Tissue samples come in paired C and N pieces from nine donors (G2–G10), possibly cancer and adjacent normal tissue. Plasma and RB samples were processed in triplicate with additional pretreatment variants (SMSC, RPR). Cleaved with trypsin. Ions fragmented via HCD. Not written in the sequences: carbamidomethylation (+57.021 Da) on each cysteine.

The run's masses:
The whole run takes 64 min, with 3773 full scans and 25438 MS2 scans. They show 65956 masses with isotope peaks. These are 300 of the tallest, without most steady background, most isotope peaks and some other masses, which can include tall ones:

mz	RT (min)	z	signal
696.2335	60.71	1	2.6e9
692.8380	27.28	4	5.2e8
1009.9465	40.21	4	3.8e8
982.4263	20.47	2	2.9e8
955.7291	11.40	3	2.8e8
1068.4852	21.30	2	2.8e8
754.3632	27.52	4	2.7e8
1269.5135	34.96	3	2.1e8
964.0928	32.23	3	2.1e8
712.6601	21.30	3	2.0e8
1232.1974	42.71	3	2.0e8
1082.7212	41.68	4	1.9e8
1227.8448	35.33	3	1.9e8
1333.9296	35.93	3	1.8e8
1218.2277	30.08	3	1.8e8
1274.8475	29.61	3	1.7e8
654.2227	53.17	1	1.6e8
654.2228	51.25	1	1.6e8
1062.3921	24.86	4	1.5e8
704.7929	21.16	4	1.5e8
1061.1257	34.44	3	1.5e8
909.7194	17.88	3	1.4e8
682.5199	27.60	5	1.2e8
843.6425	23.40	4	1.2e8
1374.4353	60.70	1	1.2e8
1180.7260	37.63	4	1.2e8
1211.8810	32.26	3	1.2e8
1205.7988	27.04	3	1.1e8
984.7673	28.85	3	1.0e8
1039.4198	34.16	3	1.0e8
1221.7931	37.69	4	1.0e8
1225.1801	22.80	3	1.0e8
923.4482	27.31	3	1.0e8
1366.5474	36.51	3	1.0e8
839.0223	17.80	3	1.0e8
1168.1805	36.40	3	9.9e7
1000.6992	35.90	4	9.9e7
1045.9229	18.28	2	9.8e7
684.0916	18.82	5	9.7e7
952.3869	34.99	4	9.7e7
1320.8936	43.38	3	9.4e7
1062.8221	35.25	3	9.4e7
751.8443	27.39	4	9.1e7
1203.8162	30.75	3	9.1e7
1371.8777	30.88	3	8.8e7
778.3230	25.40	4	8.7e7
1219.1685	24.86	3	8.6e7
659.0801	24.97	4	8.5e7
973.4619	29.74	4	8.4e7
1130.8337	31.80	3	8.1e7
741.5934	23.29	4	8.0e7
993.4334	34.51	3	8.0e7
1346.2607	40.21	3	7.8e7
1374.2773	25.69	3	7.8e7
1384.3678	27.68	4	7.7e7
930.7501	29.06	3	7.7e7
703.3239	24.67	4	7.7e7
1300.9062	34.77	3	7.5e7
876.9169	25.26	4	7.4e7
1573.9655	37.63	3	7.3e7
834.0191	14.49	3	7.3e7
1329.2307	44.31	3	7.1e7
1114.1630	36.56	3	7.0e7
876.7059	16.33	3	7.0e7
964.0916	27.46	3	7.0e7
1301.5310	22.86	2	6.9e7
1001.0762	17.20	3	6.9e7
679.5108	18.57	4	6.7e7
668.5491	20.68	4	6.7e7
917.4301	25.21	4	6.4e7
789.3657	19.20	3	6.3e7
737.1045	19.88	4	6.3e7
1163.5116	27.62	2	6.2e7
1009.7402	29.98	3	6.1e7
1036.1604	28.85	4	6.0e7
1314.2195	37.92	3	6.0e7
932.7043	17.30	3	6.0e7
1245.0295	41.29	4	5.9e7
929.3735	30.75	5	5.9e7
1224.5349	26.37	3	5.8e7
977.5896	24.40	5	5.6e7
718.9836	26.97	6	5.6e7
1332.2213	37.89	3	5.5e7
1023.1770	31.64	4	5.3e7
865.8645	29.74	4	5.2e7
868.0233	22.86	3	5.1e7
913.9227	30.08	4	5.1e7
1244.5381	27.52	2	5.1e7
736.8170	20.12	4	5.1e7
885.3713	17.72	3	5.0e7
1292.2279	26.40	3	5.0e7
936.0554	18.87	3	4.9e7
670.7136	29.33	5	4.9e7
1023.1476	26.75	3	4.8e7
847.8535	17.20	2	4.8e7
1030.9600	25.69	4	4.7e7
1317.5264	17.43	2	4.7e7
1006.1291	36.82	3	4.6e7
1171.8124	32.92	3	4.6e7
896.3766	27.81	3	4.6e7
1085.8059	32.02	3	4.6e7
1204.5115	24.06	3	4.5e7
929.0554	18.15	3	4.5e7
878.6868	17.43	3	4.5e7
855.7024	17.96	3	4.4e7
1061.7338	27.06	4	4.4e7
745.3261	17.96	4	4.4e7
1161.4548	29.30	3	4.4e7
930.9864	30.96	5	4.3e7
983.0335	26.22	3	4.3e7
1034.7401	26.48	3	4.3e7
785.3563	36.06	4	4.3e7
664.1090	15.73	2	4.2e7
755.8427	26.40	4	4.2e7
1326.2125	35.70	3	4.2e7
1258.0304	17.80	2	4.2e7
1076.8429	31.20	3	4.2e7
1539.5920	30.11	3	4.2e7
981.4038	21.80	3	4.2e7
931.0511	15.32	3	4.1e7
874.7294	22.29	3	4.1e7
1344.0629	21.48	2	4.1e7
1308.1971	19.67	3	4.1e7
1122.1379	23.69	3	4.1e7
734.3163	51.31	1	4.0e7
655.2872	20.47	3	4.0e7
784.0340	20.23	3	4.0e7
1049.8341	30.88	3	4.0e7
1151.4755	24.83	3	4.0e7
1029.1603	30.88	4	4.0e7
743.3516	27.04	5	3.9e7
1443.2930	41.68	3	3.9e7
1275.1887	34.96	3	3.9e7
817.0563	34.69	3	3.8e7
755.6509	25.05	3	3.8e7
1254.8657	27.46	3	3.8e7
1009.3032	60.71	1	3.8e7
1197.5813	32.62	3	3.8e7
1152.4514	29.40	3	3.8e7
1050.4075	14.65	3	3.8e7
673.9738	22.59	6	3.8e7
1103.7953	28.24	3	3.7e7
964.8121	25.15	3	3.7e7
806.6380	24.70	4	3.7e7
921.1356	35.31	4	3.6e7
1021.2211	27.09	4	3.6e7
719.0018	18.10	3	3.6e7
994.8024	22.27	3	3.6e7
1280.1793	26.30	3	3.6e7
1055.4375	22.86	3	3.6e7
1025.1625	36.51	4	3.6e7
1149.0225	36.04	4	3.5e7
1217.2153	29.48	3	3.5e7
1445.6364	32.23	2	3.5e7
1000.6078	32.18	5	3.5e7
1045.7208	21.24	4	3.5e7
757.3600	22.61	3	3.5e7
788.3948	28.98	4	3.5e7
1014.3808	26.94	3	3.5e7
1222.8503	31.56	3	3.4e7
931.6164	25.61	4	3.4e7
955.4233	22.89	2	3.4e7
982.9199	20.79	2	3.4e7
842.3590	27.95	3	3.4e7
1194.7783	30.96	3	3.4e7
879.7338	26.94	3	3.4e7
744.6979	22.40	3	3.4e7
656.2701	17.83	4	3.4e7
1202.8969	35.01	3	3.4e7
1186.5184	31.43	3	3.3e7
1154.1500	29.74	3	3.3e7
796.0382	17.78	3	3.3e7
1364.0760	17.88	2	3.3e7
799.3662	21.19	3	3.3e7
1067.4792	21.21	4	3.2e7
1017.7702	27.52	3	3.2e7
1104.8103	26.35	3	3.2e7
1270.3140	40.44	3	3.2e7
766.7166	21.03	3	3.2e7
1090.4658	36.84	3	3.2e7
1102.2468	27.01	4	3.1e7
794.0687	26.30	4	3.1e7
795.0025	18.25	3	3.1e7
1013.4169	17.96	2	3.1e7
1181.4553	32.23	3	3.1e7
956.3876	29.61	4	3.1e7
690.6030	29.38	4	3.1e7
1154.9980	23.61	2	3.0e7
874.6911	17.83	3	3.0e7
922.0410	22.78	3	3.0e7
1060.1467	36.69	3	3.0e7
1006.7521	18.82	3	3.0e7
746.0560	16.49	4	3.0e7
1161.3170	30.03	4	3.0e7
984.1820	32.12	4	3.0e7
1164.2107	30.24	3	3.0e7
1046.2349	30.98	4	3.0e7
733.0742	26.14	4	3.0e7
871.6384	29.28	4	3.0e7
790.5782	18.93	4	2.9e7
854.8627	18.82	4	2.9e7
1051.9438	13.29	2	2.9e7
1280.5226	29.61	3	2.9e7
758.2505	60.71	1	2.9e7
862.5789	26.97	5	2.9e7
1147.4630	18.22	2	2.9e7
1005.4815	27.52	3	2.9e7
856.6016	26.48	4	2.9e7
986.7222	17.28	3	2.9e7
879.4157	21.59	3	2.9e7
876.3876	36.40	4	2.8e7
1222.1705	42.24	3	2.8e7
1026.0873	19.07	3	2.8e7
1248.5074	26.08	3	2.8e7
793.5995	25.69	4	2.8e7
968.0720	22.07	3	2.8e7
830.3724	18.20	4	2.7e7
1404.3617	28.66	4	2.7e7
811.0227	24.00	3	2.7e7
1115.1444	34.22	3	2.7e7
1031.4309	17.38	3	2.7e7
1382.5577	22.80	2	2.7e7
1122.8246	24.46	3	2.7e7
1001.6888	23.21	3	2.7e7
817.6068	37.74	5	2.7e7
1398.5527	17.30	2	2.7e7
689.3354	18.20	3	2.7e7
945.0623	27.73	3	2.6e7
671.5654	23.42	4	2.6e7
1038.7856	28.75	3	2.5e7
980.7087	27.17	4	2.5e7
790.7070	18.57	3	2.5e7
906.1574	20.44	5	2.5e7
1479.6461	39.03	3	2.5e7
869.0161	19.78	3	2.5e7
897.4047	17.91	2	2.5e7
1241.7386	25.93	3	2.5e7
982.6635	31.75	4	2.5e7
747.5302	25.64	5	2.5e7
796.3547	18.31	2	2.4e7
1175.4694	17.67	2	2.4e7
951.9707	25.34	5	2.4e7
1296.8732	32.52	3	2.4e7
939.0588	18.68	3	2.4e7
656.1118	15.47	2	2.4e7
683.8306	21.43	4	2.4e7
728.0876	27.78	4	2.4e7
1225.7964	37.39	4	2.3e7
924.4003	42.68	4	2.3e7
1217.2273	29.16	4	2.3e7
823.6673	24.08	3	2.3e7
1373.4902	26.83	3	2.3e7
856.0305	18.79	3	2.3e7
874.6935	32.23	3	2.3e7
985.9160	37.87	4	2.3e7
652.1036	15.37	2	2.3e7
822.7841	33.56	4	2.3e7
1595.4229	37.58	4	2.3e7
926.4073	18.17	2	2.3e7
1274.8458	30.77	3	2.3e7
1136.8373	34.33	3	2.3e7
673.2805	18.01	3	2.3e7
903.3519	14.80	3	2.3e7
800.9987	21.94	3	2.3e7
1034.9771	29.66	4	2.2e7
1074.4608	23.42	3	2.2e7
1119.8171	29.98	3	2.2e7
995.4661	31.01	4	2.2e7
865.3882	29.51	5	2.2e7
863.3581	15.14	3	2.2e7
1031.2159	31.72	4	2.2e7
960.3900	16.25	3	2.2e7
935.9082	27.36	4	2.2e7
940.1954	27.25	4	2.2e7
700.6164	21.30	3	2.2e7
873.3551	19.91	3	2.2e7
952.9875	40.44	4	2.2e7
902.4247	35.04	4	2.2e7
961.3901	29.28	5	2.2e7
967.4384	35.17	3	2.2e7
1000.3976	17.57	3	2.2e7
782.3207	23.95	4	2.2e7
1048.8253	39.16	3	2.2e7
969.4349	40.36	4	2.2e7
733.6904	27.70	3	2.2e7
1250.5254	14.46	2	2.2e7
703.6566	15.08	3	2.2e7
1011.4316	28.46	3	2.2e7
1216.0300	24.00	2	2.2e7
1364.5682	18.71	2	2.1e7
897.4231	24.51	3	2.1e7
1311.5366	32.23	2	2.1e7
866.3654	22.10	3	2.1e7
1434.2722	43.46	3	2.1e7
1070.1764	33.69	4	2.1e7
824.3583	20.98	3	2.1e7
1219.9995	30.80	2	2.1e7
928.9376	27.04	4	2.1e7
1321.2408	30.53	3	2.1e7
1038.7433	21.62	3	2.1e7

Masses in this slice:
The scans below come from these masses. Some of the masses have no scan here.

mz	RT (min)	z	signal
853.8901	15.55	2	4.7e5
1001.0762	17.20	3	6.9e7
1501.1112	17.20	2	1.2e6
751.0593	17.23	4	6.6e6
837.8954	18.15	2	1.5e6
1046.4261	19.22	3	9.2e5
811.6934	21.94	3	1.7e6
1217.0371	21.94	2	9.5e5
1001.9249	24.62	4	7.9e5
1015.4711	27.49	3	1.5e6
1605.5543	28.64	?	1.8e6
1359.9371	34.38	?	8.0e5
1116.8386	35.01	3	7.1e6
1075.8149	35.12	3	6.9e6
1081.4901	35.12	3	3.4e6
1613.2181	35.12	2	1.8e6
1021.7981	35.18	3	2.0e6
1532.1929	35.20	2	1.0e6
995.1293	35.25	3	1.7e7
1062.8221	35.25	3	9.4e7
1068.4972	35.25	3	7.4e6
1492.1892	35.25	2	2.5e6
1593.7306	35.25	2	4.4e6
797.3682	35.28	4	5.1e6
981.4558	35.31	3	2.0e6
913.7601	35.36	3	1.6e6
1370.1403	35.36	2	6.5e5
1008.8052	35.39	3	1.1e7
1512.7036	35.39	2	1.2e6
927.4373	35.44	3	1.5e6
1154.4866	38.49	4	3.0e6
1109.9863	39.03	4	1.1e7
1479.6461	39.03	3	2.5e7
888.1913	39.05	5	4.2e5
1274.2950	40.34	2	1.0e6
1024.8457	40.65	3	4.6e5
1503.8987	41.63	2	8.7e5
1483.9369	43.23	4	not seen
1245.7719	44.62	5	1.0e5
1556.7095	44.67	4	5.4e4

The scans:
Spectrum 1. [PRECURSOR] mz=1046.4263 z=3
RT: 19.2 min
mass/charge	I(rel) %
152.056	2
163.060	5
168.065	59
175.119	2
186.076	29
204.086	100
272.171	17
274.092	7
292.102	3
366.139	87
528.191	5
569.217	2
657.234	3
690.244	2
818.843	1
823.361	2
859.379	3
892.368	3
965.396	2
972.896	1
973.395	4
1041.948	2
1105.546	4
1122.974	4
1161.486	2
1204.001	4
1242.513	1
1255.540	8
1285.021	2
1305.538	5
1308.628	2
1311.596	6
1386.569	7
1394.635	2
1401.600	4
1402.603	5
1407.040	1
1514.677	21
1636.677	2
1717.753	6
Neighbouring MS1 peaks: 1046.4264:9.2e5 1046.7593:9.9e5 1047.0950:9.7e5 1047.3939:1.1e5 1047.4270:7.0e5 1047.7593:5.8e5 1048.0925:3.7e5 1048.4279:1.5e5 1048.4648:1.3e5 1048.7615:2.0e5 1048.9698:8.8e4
Peak identities: none
Putative peptide: unassigned

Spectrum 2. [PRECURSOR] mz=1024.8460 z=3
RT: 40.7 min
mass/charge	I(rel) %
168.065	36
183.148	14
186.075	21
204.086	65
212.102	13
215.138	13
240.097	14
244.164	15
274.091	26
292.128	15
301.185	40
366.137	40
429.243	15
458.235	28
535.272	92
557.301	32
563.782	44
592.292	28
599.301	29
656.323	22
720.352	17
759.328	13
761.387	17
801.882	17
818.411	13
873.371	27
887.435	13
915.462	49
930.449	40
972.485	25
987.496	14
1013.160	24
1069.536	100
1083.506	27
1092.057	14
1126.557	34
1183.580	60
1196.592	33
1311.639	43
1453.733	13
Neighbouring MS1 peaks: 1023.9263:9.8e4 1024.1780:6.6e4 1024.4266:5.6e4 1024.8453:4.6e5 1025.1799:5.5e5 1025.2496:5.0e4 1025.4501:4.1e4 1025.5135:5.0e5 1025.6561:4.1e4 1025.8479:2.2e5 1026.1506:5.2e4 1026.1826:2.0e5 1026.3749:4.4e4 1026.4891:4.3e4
Peak identities: none
Putative peptide: unknown

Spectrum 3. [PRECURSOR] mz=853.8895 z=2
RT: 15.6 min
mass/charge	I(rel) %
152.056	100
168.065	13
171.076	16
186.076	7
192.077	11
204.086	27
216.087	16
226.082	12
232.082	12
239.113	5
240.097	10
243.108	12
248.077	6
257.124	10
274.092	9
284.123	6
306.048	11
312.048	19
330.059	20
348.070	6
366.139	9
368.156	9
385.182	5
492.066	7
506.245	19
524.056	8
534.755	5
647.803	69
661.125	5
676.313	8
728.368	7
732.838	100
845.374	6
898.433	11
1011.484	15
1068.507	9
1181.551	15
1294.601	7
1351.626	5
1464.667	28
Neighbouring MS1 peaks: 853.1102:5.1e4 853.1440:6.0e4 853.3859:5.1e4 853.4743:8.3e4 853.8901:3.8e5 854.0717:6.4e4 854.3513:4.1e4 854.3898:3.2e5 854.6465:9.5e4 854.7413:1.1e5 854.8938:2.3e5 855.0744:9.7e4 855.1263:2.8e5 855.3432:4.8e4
Peak identities:
728.368 → y_8
898.433 → y_10 +P(+15.99)G
1011.484 → y_11 +P(+15.99)
506.245 → y_11++
1068.507 → y_12 +G
534.755 → y_12++
1181.551 → y_13 +P(+15.99)
1294.601 → y_14 +P(+15.99)
647.803 → y_14++
1351.626 → y_15 +G
676.313 → y_15++
1464.667 → y_16 +P(+15.99)
732.838 → y_16++
243.108 → b_2 +NQ
226.082 → b_2-NH3
845.374 → prec-NH3++
171.076 → internal P(+15.99)G
284.123 → internal P(+15.99)GP(+15.99)
Putative peptide: NQP(+15.99)GP(+15.99)P(+15.99)GP(+15.99)P(+15.99)GPP(+15.99)GSAGAR, 35%

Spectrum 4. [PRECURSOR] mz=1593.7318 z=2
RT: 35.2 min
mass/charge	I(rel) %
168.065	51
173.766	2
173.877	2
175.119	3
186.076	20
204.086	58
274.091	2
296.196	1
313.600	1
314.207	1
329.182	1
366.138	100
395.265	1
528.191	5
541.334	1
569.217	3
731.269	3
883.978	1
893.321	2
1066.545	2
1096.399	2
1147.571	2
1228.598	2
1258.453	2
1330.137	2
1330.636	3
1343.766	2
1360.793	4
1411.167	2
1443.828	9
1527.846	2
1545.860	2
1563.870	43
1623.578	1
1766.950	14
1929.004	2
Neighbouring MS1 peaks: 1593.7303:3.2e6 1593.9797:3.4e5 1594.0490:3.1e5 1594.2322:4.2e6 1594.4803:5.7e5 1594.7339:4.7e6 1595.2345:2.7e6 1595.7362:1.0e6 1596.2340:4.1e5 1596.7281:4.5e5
Peak identities:
175.119 → y_1 +R
314.207 → b_3 +VIT
541.334 → b_5 +VQ
296.196 → b_3-H2O
395.265 → b_4-H2O
168.065 → HexNAc-2H2O
186.076 → HexNAc-H2O
204.086 → HexNAc
366.138 → HexHexNAc
528.191 → Hex2HexNAc
883.978 → Y2++
1360.793 → Y0
1563.870 → Y1
1766.950 → Y2
1929.004 → Y3
329.182 → internal TVQ
Putative peptide: VITVQVAN(+1825.66)FTLR, 90%

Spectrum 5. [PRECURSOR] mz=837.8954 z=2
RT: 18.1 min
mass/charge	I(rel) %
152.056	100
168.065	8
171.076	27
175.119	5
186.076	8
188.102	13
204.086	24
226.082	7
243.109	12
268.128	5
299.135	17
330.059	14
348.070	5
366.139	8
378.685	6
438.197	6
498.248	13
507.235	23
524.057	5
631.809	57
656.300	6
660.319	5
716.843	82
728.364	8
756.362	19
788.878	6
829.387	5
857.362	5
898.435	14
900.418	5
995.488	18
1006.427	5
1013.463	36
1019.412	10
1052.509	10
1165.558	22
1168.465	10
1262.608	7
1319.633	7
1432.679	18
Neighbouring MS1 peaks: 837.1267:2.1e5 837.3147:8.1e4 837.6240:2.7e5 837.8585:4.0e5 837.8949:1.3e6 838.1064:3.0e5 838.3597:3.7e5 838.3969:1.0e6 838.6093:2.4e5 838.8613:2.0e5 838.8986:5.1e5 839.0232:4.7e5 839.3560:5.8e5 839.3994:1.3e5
Peak identities:
175.119 → y_1 +R
728.364 → y_8
898.435 → y_10 +P(+15.99)G
995.488 → y_11 +P
498.248 → y_11++
1052.509 → y_12 +G
1165.558 → y_13 +P(+15.99)
1262.608 → y_14 +P
631.809 → y_14++
1319.633 → y_15 +G
660.319 → y_15++
1432.679 → y_16 +P(+15.99)
716.843 → y_16++
243.109 → b_2 +NQ
226.082 → b_2-NH3
829.387 → prec-NH3++
171.076 → internal P(+15.99)G
268.128 → internal P(+15.99)GP
299.135 → internal QP(+15.99)G
438.197 → internal P(+15.99)GPP(+15.99)G
Putative peptide: NQP(+15.99)GPP(+15.99)GPP(+15.99)GPP(+15.99)GSAGAR, 70%; or NQP(+15.99)GPP(+15.99)GPP(+15.99)GP(+15.99)PGSAGAR, 5%
The fragments leave the site open.

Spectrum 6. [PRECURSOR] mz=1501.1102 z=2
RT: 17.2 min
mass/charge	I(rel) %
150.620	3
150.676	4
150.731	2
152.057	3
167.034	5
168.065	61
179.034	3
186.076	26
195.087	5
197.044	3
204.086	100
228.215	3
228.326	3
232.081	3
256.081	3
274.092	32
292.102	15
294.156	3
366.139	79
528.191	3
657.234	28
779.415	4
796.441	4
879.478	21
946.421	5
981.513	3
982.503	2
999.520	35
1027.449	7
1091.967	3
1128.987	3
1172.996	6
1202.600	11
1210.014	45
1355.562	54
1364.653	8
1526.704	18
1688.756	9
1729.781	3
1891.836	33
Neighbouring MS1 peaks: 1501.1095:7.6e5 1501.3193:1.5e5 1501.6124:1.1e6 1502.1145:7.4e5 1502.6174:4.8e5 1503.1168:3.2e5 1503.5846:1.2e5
Peak identities:
195.087 → b_2 +GH
294.156 → b_3 +V
168.065 → HexNAc-2H2O
186.076 → HexNAc-H2O
204.086 → HexNAc
274.092 → NeuAc-H2O
292.102 → NeuAc
366.139 → HexHexNAc
528.191 → Hex2HexNAc
657.234 → HexHexNAcNeuAc
796.441 → Y0
999.520 → Y1
1202.600 → Y2
1364.653 → Y3
1526.704 → Y4
1688.756 → Y5
Putative peptide: GHVN(+2204.77)ITR, 90%

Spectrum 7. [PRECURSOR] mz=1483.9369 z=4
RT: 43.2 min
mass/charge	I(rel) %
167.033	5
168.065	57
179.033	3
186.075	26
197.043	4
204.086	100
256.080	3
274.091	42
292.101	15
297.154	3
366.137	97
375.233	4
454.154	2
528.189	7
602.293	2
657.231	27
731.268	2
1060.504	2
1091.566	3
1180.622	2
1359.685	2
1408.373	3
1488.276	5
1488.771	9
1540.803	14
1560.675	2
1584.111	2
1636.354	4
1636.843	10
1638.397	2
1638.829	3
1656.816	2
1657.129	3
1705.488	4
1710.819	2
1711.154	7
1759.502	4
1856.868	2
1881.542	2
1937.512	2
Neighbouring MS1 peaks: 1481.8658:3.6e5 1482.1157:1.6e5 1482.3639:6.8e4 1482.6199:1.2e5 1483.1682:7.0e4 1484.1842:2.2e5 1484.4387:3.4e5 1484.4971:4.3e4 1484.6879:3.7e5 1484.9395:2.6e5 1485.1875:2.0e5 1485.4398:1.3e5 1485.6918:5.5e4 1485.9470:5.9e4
Peak identities: none
Putative peptide: unassigned

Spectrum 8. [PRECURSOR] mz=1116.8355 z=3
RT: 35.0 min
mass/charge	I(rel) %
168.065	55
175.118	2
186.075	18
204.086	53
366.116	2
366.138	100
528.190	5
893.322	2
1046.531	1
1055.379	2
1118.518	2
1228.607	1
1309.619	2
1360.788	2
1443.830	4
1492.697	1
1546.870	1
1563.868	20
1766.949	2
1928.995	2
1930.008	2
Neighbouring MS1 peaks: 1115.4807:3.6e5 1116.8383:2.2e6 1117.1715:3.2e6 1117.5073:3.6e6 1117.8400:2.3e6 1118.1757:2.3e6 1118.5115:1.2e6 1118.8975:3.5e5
Peak identities: none
Putative peptide: not identified

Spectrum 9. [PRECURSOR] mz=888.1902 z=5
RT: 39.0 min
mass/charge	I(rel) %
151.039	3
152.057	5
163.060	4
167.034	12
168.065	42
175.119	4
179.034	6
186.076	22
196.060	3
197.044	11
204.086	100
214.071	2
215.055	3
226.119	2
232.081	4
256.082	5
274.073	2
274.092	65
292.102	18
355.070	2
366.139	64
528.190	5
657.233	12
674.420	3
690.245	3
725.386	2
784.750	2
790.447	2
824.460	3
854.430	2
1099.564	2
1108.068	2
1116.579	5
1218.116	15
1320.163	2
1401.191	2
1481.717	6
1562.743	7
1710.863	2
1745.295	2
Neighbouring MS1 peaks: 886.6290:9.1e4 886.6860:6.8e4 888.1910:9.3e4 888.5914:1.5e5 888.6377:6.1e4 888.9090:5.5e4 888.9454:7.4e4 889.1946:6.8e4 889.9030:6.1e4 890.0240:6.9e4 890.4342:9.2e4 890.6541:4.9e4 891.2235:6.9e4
Peak identities:
175.119 → y_1 +R
674.420 → y_6
725.386 → b_7
1099.564 → b_10 +QFV
168.065 → HexNAc-2H2O
186.076 → HexNAc-H2O
204.086 → HexNAc
274.092 → NeuAc-H2O
292.102 → NeuAc
366.139 → HexHexNAc
528.190 → Hex2HexNAc
657.233 → HexHexNAcNeuAc
1116.579 → Y0++
1218.116 → Y1++
1481.717 → Y4++
1562.743 → Y5++
Putative peptide: LDAPTNLQFVN(+2204.77)ETDSTVLVR, 90%

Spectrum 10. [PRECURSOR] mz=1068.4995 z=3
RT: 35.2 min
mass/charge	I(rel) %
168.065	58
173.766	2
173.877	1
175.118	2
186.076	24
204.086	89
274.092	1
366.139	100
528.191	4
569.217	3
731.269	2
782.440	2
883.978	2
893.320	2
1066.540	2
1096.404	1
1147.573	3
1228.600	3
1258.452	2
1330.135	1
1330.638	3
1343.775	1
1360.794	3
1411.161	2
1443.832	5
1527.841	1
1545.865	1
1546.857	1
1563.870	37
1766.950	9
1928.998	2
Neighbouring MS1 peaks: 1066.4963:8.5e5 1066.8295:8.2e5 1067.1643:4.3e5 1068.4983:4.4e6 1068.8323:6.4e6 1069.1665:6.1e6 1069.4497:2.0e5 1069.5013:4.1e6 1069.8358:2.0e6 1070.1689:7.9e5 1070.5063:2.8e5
Peak identities: none
Putative peptide: unidentified

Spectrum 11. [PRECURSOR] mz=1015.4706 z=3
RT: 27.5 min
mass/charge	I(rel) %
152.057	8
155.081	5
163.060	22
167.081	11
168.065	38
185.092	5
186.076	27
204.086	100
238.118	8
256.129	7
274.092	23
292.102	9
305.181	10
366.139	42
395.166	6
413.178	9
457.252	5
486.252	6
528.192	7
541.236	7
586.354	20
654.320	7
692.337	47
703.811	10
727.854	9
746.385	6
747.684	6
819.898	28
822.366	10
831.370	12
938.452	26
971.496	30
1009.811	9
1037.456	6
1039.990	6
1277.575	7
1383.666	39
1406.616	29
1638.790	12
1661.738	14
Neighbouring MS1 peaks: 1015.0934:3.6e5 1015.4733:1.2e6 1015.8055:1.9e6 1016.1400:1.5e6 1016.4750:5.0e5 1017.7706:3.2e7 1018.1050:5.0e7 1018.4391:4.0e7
Peak identities:
305.181 → y_3 +GTK
586.354 → y_6 +PAL
746.385 → y_7 +C
971.496 → y_10 +PGA
486.252 → y_10++
1383.666 → y_16
692.337 → y_16++
727.854 → y_17++ +A
1638.790 → y_19 +PS
819.898 → y_19++
541.236 → b_5
654.320 → b_6 +I
1277.575 → b_13
1406.616 → b_14 +E
703.811 → b_14++
1661.738 → b_17 +PSA
831.370 → b_17++
1037.456 → b_23++
822.366 → b_17-H2O++
155.081 → internal PG
167.081 → internal PS-H2O
185.092 → internal PS
238.118 → internal PSA-H2O
256.129 → internal PSA
413.178 → internal PGGGGS
Putative peptide: TQSHSISSSSFGAEPSAPGGGGSPGACPALGTK, 90%

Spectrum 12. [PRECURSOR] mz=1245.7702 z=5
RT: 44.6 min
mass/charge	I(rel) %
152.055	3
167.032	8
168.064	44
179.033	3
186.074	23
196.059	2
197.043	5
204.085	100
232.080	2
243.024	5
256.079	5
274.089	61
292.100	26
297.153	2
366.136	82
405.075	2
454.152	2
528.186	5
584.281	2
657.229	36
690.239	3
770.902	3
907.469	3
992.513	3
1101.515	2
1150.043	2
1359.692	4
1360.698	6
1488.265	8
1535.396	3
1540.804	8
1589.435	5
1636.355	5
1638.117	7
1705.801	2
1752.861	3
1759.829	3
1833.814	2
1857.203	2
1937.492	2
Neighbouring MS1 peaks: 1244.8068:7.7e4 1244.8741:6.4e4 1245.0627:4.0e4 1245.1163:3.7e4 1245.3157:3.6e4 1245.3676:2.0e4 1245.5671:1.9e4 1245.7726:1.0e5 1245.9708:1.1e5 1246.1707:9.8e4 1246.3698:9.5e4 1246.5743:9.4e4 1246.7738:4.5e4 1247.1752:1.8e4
Peak identities: none
Putative peptide: none found

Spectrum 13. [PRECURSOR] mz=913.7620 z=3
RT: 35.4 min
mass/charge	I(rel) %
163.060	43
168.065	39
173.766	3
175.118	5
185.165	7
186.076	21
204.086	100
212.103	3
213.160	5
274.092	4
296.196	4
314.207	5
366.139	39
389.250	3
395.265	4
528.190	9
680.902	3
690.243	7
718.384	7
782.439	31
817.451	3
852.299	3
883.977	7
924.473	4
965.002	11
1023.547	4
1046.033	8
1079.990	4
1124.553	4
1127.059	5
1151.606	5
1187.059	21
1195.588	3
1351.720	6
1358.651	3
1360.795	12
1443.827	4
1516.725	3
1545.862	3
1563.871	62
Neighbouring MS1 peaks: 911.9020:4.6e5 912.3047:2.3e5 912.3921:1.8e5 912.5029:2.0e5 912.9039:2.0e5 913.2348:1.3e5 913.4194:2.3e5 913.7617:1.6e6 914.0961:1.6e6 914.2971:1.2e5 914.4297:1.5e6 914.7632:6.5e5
Peak identities:
175.118 → y_1 +R
389.250 → y_3 +TL
213.160 → b_2 +VI
314.207 → b_3 +T
296.196 → b_3-H2O
395.265 → b_4-H2O
185.165 → a_2
168.065 → HexNAc-2H2O
186.076 → HexNAc-H2O
204.086 → HexNAc
366.139 → HexHexNAc
528.190 → Hex2HexNAc
680.902 → Y0++
782.439 → Y1++
883.977 → Y2++
965.002 → Y3++
1046.033 → Y4++
1127.059 → Y5++
1360.795 → Y0
1563.871 → Y1
Putative peptide: VITVQVANFTLR plus an N-glycan near 1378 Da; its composition is open, 90%

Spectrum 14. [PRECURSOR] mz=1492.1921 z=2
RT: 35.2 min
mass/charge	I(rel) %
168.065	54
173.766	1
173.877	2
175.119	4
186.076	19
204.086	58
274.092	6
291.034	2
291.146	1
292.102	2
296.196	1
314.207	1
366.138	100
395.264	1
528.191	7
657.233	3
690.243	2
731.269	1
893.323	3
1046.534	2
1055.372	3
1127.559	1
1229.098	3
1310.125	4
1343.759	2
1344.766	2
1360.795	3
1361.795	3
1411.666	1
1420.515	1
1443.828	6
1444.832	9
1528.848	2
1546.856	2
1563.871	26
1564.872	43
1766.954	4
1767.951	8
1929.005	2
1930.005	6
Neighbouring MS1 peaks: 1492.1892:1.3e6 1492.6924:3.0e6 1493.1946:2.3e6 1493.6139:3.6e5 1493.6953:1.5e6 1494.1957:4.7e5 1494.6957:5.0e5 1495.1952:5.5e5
Peak identities: none
Putative peptide: no confident match

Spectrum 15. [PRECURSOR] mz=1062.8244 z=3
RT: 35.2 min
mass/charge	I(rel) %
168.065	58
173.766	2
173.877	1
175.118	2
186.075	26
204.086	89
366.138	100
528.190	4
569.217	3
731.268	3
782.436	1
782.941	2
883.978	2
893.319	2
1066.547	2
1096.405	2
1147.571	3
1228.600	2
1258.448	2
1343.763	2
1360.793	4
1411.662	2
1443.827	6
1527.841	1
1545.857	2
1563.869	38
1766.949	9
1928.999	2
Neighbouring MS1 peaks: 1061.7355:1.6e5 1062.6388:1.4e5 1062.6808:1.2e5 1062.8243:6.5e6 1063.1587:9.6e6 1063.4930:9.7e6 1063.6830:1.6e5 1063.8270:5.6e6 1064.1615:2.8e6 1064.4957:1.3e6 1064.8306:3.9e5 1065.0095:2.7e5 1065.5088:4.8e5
Peak identities: none
Putative peptide: none found

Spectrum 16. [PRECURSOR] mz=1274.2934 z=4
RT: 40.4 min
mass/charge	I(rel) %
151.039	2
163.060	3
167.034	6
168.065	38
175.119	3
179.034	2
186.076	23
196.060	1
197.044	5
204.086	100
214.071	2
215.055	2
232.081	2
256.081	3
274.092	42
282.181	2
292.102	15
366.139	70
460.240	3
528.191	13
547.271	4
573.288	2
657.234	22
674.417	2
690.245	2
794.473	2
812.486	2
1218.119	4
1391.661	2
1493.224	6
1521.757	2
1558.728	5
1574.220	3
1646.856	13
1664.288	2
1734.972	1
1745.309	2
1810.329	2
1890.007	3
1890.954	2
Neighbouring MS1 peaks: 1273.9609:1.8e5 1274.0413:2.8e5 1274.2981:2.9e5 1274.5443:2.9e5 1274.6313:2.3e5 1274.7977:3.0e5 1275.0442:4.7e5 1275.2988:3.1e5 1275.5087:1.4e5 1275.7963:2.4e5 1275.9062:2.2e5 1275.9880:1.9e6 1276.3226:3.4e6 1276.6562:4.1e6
Peak identities: none
Putative peptide: no confident match

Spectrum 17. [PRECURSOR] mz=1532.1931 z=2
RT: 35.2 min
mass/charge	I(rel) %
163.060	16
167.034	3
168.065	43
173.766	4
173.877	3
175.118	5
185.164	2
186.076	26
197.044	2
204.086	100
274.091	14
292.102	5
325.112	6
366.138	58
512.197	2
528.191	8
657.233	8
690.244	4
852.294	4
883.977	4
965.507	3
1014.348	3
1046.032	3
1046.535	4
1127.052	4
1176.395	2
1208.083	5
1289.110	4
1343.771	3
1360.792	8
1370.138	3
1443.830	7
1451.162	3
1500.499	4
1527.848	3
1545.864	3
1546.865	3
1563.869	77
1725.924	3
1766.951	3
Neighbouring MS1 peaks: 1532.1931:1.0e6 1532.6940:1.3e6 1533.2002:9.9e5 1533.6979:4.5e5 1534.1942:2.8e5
Peak identities: none
Putative peptide: unassigned

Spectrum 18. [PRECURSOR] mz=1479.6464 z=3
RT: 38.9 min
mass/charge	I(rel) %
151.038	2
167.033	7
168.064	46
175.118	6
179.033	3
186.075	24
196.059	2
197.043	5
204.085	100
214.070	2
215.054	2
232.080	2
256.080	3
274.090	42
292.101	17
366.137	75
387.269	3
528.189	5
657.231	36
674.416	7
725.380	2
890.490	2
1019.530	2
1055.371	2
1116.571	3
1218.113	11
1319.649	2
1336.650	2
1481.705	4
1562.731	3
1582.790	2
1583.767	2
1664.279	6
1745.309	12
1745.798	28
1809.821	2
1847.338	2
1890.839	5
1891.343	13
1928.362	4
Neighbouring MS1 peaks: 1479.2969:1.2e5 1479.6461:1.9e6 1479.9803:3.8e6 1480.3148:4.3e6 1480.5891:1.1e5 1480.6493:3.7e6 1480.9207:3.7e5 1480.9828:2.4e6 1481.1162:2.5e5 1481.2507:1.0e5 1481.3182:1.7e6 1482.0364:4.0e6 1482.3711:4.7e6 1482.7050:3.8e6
Peak identities:
175.118 → y_1 +R
387.269 → y_3 +LV
674.416 → y_6 +STV
890.490 → y_8 +TD
1019.530 → y_9 +E
725.380 → b_7
168.064 → HexNAc-2H2O
186.075 → HexNAc-H2O
204.085 → HexNAc
274.090 → NeuAc-H2O
292.101 → NeuAc
366.137 → HexHexNAc
528.189 → Hex2HexNAc
657.231 → HexHexNAcNeuAc
1218.113 → Y1++
1319.649 → Y2++
1481.705 → Y4++
1562.731 → Y5++
Putative peptide: LDAPTNLQFVN(+2204.77)ETDSTVLVR, 90%

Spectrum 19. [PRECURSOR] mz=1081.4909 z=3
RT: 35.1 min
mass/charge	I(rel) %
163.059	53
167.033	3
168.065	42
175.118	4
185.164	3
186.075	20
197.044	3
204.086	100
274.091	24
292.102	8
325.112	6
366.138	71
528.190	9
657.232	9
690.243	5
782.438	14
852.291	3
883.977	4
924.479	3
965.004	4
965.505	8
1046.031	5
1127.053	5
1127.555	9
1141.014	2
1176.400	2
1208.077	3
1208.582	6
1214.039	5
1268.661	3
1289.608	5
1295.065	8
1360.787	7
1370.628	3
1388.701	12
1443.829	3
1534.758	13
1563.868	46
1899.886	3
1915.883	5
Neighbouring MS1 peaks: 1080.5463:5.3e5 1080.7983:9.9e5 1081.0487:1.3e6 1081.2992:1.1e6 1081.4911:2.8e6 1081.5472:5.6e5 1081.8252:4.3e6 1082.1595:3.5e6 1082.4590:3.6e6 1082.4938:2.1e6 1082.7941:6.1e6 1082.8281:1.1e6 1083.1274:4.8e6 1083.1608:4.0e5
Peak identities: none
Putative peptide: unidentified

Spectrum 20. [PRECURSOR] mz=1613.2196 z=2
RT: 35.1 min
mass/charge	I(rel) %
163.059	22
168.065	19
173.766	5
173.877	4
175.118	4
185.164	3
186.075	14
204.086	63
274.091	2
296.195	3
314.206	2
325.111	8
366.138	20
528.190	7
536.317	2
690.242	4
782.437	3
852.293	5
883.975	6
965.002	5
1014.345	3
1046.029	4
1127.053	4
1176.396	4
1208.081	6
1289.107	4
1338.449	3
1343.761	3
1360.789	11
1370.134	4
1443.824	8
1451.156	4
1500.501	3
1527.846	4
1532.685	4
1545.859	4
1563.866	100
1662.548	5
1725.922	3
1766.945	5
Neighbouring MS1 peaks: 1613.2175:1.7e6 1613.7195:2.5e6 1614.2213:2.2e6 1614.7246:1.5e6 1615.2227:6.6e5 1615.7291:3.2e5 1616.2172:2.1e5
Peak identities:
175.118 → y_1 +R
536.317 → y_4 +FTL
314.206 → b_3 +VIT
296.195 → b_3-H2O
185.164 → a_2
168.065 → HexNAc-2H2O
186.075 → HexNAc-H2O
204.086 → HexNAc
366.138 → HexHexNAc
528.190 → Hex2HexNAc
782.437 → Y1++
883.975 → Y2++
965.002 → Y3++
1046.029 → Y4++
1127.053 → Y5++
1360.789 → Y0
1563.866 → Y1
1766.945 → Y2
Putative peptide: VITVQVANFTLR with an N-glycan of about 1865 Da, composition not settled, 90%

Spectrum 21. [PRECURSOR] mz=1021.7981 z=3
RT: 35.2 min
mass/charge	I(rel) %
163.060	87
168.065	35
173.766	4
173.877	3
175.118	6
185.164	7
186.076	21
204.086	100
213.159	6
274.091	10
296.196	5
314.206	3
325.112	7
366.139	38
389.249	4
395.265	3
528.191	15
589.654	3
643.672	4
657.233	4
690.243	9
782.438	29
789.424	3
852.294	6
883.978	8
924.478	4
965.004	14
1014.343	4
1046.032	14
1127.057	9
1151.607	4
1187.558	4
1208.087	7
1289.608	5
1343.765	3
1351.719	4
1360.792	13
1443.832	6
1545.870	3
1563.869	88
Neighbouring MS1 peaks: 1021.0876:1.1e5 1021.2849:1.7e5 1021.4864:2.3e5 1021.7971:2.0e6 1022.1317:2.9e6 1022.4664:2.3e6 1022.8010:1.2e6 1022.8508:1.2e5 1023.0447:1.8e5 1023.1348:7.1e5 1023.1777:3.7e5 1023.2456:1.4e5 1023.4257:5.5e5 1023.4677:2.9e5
Peak identities:
175.118 → y_1 +R
389.249 → y_3 +TL
213.159 → b_2 +VI
314.206 → b_3 +T
296.196 → b_3-H2O
395.265 → b_4-H2O
185.164 → a_2
168.065 → HexNAc-2H2O
186.076 → HexNAc-H2O
204.086 → HexNAc
366.139 → HexHexNAc
528.191 → Hex2HexNAc
589.654 → Y2+++
643.672 → Y3+++
782.438 → Y1++
883.978 → Y2++
965.004 → Y3++
1046.032 → Y4++
1127.057 → Y5++
1360.792 → Y0
1563.869 → Y1
Putative peptide: VITVQVANFTLR, glycosylated (about 1703 Da of glycan, composition uncertain), 90%

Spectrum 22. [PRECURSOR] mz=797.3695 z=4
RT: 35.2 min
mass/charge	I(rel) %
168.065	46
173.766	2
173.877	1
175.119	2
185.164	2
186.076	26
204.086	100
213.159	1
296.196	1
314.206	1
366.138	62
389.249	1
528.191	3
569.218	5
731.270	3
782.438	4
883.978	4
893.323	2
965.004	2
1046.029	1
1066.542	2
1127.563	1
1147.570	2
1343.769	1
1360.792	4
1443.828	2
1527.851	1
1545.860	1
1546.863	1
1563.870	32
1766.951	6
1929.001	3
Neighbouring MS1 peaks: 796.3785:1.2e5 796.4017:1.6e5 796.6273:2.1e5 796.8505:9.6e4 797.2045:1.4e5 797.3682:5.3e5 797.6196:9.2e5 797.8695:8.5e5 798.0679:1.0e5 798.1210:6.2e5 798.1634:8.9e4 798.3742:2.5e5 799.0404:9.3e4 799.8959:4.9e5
Peak identities:
175.119 → y_1 +R
389.249 → y_3 +TL
213.159 → b_2 +VI
314.206 → b_3 +T
296.196 → b_3-H2O
185.164 → a_2
168.065 → HexNAc-2H2O
186.076 → HexNAc-H2O
204.086 → HexNAc
366.138 → HexHexNAc
528.191 → Hex2HexNAc
782.438 → Y1++
883.978 → Y2++
965.004 → Y3++
1046.029 → Y4++
1360.792 → Y0
1563.870 → Y1
1766.951 → Y2
1929.001 → Y3
Putative peptide: VITVQVAN(+1825.66)FTLR, 90%

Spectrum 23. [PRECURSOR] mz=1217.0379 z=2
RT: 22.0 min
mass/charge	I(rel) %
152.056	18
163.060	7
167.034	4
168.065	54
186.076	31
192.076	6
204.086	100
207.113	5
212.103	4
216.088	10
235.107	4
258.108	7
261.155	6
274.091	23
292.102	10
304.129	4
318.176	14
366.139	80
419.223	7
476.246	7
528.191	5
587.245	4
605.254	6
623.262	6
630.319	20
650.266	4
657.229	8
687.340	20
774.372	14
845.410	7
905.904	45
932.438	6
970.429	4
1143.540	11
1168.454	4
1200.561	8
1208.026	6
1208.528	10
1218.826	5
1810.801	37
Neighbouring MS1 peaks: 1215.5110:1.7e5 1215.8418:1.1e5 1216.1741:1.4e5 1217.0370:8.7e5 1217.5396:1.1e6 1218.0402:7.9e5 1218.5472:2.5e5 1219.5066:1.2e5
Peak identities:
261.155 → y_3 +GGK
318.176 → y_4 +G
419.223 → y_5 +T
476.246 → y_6 +G
630.319 → y_8 +PG
687.340 → y_9 +G
774.372 → y_10 +S
845.410 → y_11 +A
932.438 → y_12 +S
1143.540 → y_15 +PGG
1200.561 → y_16 +G
1810.801 → y_26
905.904 → y_26++
970.429 → y_27++ +E
623.262 → b_6
258.108 → b_3-H2O
605.254 → b_6-H2O
1208.026 → prec-H2O++
1208.528 → prec-NH3++
212.103 → internal PGG
Putative peptide: TSSFAEPGGGGGGGGGGPGGSASGPGGTGGGK, 90%

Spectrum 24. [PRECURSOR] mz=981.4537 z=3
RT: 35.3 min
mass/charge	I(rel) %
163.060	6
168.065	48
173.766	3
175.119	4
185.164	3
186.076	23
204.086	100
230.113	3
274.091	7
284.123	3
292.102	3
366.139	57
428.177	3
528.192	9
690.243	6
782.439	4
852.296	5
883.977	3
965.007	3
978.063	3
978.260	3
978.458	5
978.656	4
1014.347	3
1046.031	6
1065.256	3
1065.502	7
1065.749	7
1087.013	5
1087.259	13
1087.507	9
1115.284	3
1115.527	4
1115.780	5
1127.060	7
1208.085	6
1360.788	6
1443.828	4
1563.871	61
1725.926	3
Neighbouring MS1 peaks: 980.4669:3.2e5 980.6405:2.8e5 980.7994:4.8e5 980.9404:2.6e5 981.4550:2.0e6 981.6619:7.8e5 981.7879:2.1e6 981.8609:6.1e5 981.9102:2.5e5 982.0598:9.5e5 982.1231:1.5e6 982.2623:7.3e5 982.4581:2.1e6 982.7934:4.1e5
Peak identities: none
Putative peptide: unidentified

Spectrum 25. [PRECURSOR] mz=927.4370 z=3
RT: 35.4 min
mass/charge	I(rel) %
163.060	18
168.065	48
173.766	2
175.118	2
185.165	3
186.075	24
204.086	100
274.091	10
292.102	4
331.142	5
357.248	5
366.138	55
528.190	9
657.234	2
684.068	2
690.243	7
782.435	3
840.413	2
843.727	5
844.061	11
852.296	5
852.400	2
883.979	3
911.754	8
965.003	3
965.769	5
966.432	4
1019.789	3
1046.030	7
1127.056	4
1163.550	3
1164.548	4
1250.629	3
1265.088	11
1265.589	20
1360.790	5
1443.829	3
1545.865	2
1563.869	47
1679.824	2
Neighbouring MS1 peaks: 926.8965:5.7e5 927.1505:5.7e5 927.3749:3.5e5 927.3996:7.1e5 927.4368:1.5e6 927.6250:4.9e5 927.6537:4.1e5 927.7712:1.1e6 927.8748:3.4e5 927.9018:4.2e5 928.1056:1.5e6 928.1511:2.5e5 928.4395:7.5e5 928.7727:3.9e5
Peak identities: none
Putative peptide: unidentified

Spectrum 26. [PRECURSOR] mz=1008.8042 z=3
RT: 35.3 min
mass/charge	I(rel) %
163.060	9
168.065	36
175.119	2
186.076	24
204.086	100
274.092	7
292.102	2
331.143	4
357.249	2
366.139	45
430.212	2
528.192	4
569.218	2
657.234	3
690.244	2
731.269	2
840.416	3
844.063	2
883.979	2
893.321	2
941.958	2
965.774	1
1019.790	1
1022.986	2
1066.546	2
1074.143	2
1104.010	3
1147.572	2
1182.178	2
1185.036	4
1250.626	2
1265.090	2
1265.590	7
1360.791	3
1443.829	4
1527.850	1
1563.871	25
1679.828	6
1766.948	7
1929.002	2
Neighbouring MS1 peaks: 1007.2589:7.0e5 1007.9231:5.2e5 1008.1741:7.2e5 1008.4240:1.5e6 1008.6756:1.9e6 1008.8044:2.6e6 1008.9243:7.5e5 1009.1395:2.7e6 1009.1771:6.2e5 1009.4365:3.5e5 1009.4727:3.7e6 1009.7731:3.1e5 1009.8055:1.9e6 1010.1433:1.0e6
Peak identities: none
Putative peptide: none found

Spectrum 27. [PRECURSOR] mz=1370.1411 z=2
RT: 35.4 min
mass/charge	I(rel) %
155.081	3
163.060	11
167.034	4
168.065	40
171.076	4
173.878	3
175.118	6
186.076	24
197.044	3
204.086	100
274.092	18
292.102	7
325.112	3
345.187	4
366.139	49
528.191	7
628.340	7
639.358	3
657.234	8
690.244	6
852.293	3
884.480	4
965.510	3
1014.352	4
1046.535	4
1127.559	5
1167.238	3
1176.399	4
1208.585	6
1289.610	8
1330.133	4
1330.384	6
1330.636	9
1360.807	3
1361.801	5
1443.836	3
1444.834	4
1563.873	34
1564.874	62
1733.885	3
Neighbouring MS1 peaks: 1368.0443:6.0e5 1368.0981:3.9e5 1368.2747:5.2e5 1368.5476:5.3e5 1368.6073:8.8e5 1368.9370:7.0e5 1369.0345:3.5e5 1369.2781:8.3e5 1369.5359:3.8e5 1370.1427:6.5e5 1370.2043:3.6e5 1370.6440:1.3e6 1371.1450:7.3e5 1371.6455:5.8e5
Peak identities: none
Putative peptide: no reliable match

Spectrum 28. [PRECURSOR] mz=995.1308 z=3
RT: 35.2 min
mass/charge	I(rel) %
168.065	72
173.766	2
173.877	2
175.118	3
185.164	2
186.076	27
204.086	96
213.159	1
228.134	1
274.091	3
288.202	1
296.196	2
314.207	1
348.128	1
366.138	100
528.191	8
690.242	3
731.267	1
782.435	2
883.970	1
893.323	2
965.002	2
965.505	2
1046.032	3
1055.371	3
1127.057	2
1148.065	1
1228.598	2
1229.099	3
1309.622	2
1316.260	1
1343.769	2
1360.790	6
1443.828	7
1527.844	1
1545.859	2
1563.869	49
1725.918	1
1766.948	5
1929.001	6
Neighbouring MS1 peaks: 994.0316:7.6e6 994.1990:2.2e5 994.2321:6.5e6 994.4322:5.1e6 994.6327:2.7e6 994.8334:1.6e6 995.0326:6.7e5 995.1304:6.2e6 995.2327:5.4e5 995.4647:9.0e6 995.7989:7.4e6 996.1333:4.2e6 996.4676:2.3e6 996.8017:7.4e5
Peak identities:
175.118 → y_1 +R
288.202 → y_2 +L
213.159 → b_2 +VI
314.207 → b_3 +T
296.196 → b_3-H2O
185.164 → a_2
168.065 → HexNAc-2H2O
186.076 → HexNAc-H2O
204.086 → HexNAc
366.138 → HexHexNAc
528.191 → Hex2HexNAc
782.435 → Y1++
883.970 → Y2++
965.002 → Y3++
1046.032 → Y4++
1127.057 → Y5++
1360.790 → Y0
1563.869 → Y1
1766.948 → Y2
1929.001 → Y3
228.134 → internal VQ
965.505 → Y3++ isotope
Putative peptide: VITVQVAN(+1622.58)FTLR, 90%

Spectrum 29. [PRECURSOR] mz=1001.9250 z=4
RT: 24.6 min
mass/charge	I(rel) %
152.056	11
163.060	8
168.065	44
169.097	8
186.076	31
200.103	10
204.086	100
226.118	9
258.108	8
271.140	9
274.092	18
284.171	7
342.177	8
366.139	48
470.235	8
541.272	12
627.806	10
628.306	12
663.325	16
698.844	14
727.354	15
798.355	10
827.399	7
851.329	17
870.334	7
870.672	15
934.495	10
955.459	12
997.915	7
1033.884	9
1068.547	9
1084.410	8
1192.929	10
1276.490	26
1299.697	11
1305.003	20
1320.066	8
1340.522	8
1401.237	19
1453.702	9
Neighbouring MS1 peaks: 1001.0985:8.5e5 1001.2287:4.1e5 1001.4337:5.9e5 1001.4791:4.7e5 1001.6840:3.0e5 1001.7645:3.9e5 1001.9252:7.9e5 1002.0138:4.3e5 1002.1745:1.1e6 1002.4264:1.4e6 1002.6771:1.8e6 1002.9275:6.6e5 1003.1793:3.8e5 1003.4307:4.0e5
Peak identities:
284.171 → y_2 +HK
798.355 → y_6
1033.884 → y_18++
1084.410 → y_19++ +T
1276.490 → y_23++
851.329 → y_23+++
1305.003 → y_24++ +G
870.334 → y_24+++
1340.522 → y_25++ +A
271.140 → b_4
342.177 → b_5 +A
470.235 → b_6 +Q
541.272 → b_7 +A
628.306 → b_8 +S
827.399 → b_10 +QA
955.459 → b_11 +Q
1068.547 → b_12 +L
1453.702 → b_17
200.103 → internal AAG
226.118 → internal AGP
258.108 → internal GEA
870.672 → y_24+++ isotope
Putative peptide: AAAGAQASQAQLGEAAGPASETPAGTES(+79.97)PHSSAS(+79.97)PCQEHK, 45%; or AAAGAQASQAQLGEAAGPASETPAGTESPHSS(+79.97)AS(+79.97)PCQEHK, 10%; or AAAGAQASQAQLGEAAGPASETPAGTESPHS(+79.97)SAS(+79.97)PCQEHK, 10%; or AAAGAQASQAQLGEAAGPASETPAGTES(+79.97)PHSS(+79.97)ASPCQEHK, 5%
The fragments leave the site open.

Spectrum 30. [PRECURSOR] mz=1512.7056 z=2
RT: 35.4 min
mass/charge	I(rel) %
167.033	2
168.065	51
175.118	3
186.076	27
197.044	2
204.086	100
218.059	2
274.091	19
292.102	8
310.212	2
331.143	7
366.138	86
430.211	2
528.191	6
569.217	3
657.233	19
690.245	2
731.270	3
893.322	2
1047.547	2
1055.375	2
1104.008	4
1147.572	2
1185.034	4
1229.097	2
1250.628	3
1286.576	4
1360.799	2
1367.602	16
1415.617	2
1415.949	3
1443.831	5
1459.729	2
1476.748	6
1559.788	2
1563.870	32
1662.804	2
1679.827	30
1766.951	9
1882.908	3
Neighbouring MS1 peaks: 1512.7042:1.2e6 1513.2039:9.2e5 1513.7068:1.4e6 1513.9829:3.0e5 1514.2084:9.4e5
Peak identities: none
Putative peptide: no peptide assigned

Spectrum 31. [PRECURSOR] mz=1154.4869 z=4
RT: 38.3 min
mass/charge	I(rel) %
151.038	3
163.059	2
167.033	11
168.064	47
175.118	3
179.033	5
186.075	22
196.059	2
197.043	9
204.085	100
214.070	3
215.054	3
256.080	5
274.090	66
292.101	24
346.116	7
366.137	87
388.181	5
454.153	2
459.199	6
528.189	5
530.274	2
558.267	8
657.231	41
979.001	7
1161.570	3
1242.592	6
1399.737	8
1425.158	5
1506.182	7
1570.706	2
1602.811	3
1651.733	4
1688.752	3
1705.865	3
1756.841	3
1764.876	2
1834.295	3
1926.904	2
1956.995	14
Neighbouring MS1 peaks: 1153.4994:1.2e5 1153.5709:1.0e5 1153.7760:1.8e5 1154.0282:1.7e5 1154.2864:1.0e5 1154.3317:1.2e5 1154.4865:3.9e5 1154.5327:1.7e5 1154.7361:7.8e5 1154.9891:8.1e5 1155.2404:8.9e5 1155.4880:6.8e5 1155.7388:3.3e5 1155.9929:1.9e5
Peak identities: none
Putative peptide: no peptide assigned

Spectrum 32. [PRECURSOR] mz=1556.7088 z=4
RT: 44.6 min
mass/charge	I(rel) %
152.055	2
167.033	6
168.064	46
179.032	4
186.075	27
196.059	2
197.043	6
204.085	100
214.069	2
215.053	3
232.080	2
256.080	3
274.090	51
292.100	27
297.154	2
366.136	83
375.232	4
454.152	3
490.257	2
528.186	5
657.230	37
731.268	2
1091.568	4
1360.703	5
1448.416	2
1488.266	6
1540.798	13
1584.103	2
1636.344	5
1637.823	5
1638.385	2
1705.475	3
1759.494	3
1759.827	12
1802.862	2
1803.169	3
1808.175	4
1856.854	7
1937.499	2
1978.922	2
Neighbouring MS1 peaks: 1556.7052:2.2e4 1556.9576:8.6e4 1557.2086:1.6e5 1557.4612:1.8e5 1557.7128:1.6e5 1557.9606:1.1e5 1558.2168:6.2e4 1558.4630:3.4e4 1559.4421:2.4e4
Peak identities: none
Putative peptide: unidentified

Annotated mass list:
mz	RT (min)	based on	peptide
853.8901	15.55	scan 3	NQP(+15.99)GP(+15.99)P(+15.99)GP(+15.99)P(+15.99)GPP(+15.99)GSAGAR (only a guess)
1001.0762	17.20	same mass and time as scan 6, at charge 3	GHVN(+2204.77)ITR
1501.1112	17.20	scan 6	GHVN(+2204.77)ITR
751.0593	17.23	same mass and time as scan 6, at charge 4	GHVN(+2204.77)ITR
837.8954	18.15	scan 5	NQP(+15.99)GPP(+15.99)GPP(+15.99)GPP(+15.99)GSAGAR (uncertain)
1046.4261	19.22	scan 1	unknown
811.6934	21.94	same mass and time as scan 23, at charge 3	TSSFAEPGGGGGGGGGGPGGSASGPGGTGGGK
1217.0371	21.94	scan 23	TSSFAEPGGGGGGGGGGPGGSASGPGGTGGGK
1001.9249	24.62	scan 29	AAAGAQASQAQLGEAAGPASETPAGTES(+79.97)PHSSAS(+79.97)PCQEHK (only a guess)
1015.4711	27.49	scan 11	TQSHSISSSSFGAEPSAPGGGGSPGACPALGTK
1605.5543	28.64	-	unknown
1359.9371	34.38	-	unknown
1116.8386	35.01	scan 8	unknown
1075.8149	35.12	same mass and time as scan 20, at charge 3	VITVQVANFTLR, glycosylated (about 1865 Da of glycan, composition uncertain)
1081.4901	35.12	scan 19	unknown
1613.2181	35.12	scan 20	VITVQVANFTLR carrying about 1865 Da of N-glycan of unsettled composition
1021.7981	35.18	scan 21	VITVQVANFTLR plus an N-glycan near 1703 Da; its composition is open
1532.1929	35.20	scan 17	unknown
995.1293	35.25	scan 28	VITVQVAN(+1622.58)FTLR
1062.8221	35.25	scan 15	unknown
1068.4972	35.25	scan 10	unknown
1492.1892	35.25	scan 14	unknown
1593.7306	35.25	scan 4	VITVQVAN(+1825.66)FTLR
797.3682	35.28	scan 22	VITVQVAN(+1825.66)FTLR
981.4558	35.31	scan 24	unknown
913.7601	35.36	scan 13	VITVQVANFTLR with an N-glycan of about 1378 Da, composition not settled
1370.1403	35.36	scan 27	unknown
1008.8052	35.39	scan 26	unknown
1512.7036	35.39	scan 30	unknown
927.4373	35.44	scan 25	unknown
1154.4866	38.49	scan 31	unknown
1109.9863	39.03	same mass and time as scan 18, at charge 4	LDAPTNLQFVN(+2204.77)ETDSTVLVR
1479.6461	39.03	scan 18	LDAPTNLQFVN(+2204.77)ETDSTVLVR
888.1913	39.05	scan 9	LDAPTNLQFVN(+2204.77)ETDSTVLVR
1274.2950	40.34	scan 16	unknown
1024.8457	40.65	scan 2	unknown
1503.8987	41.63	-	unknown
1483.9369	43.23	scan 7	unknown
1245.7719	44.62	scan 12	unknown
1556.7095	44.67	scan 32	unknown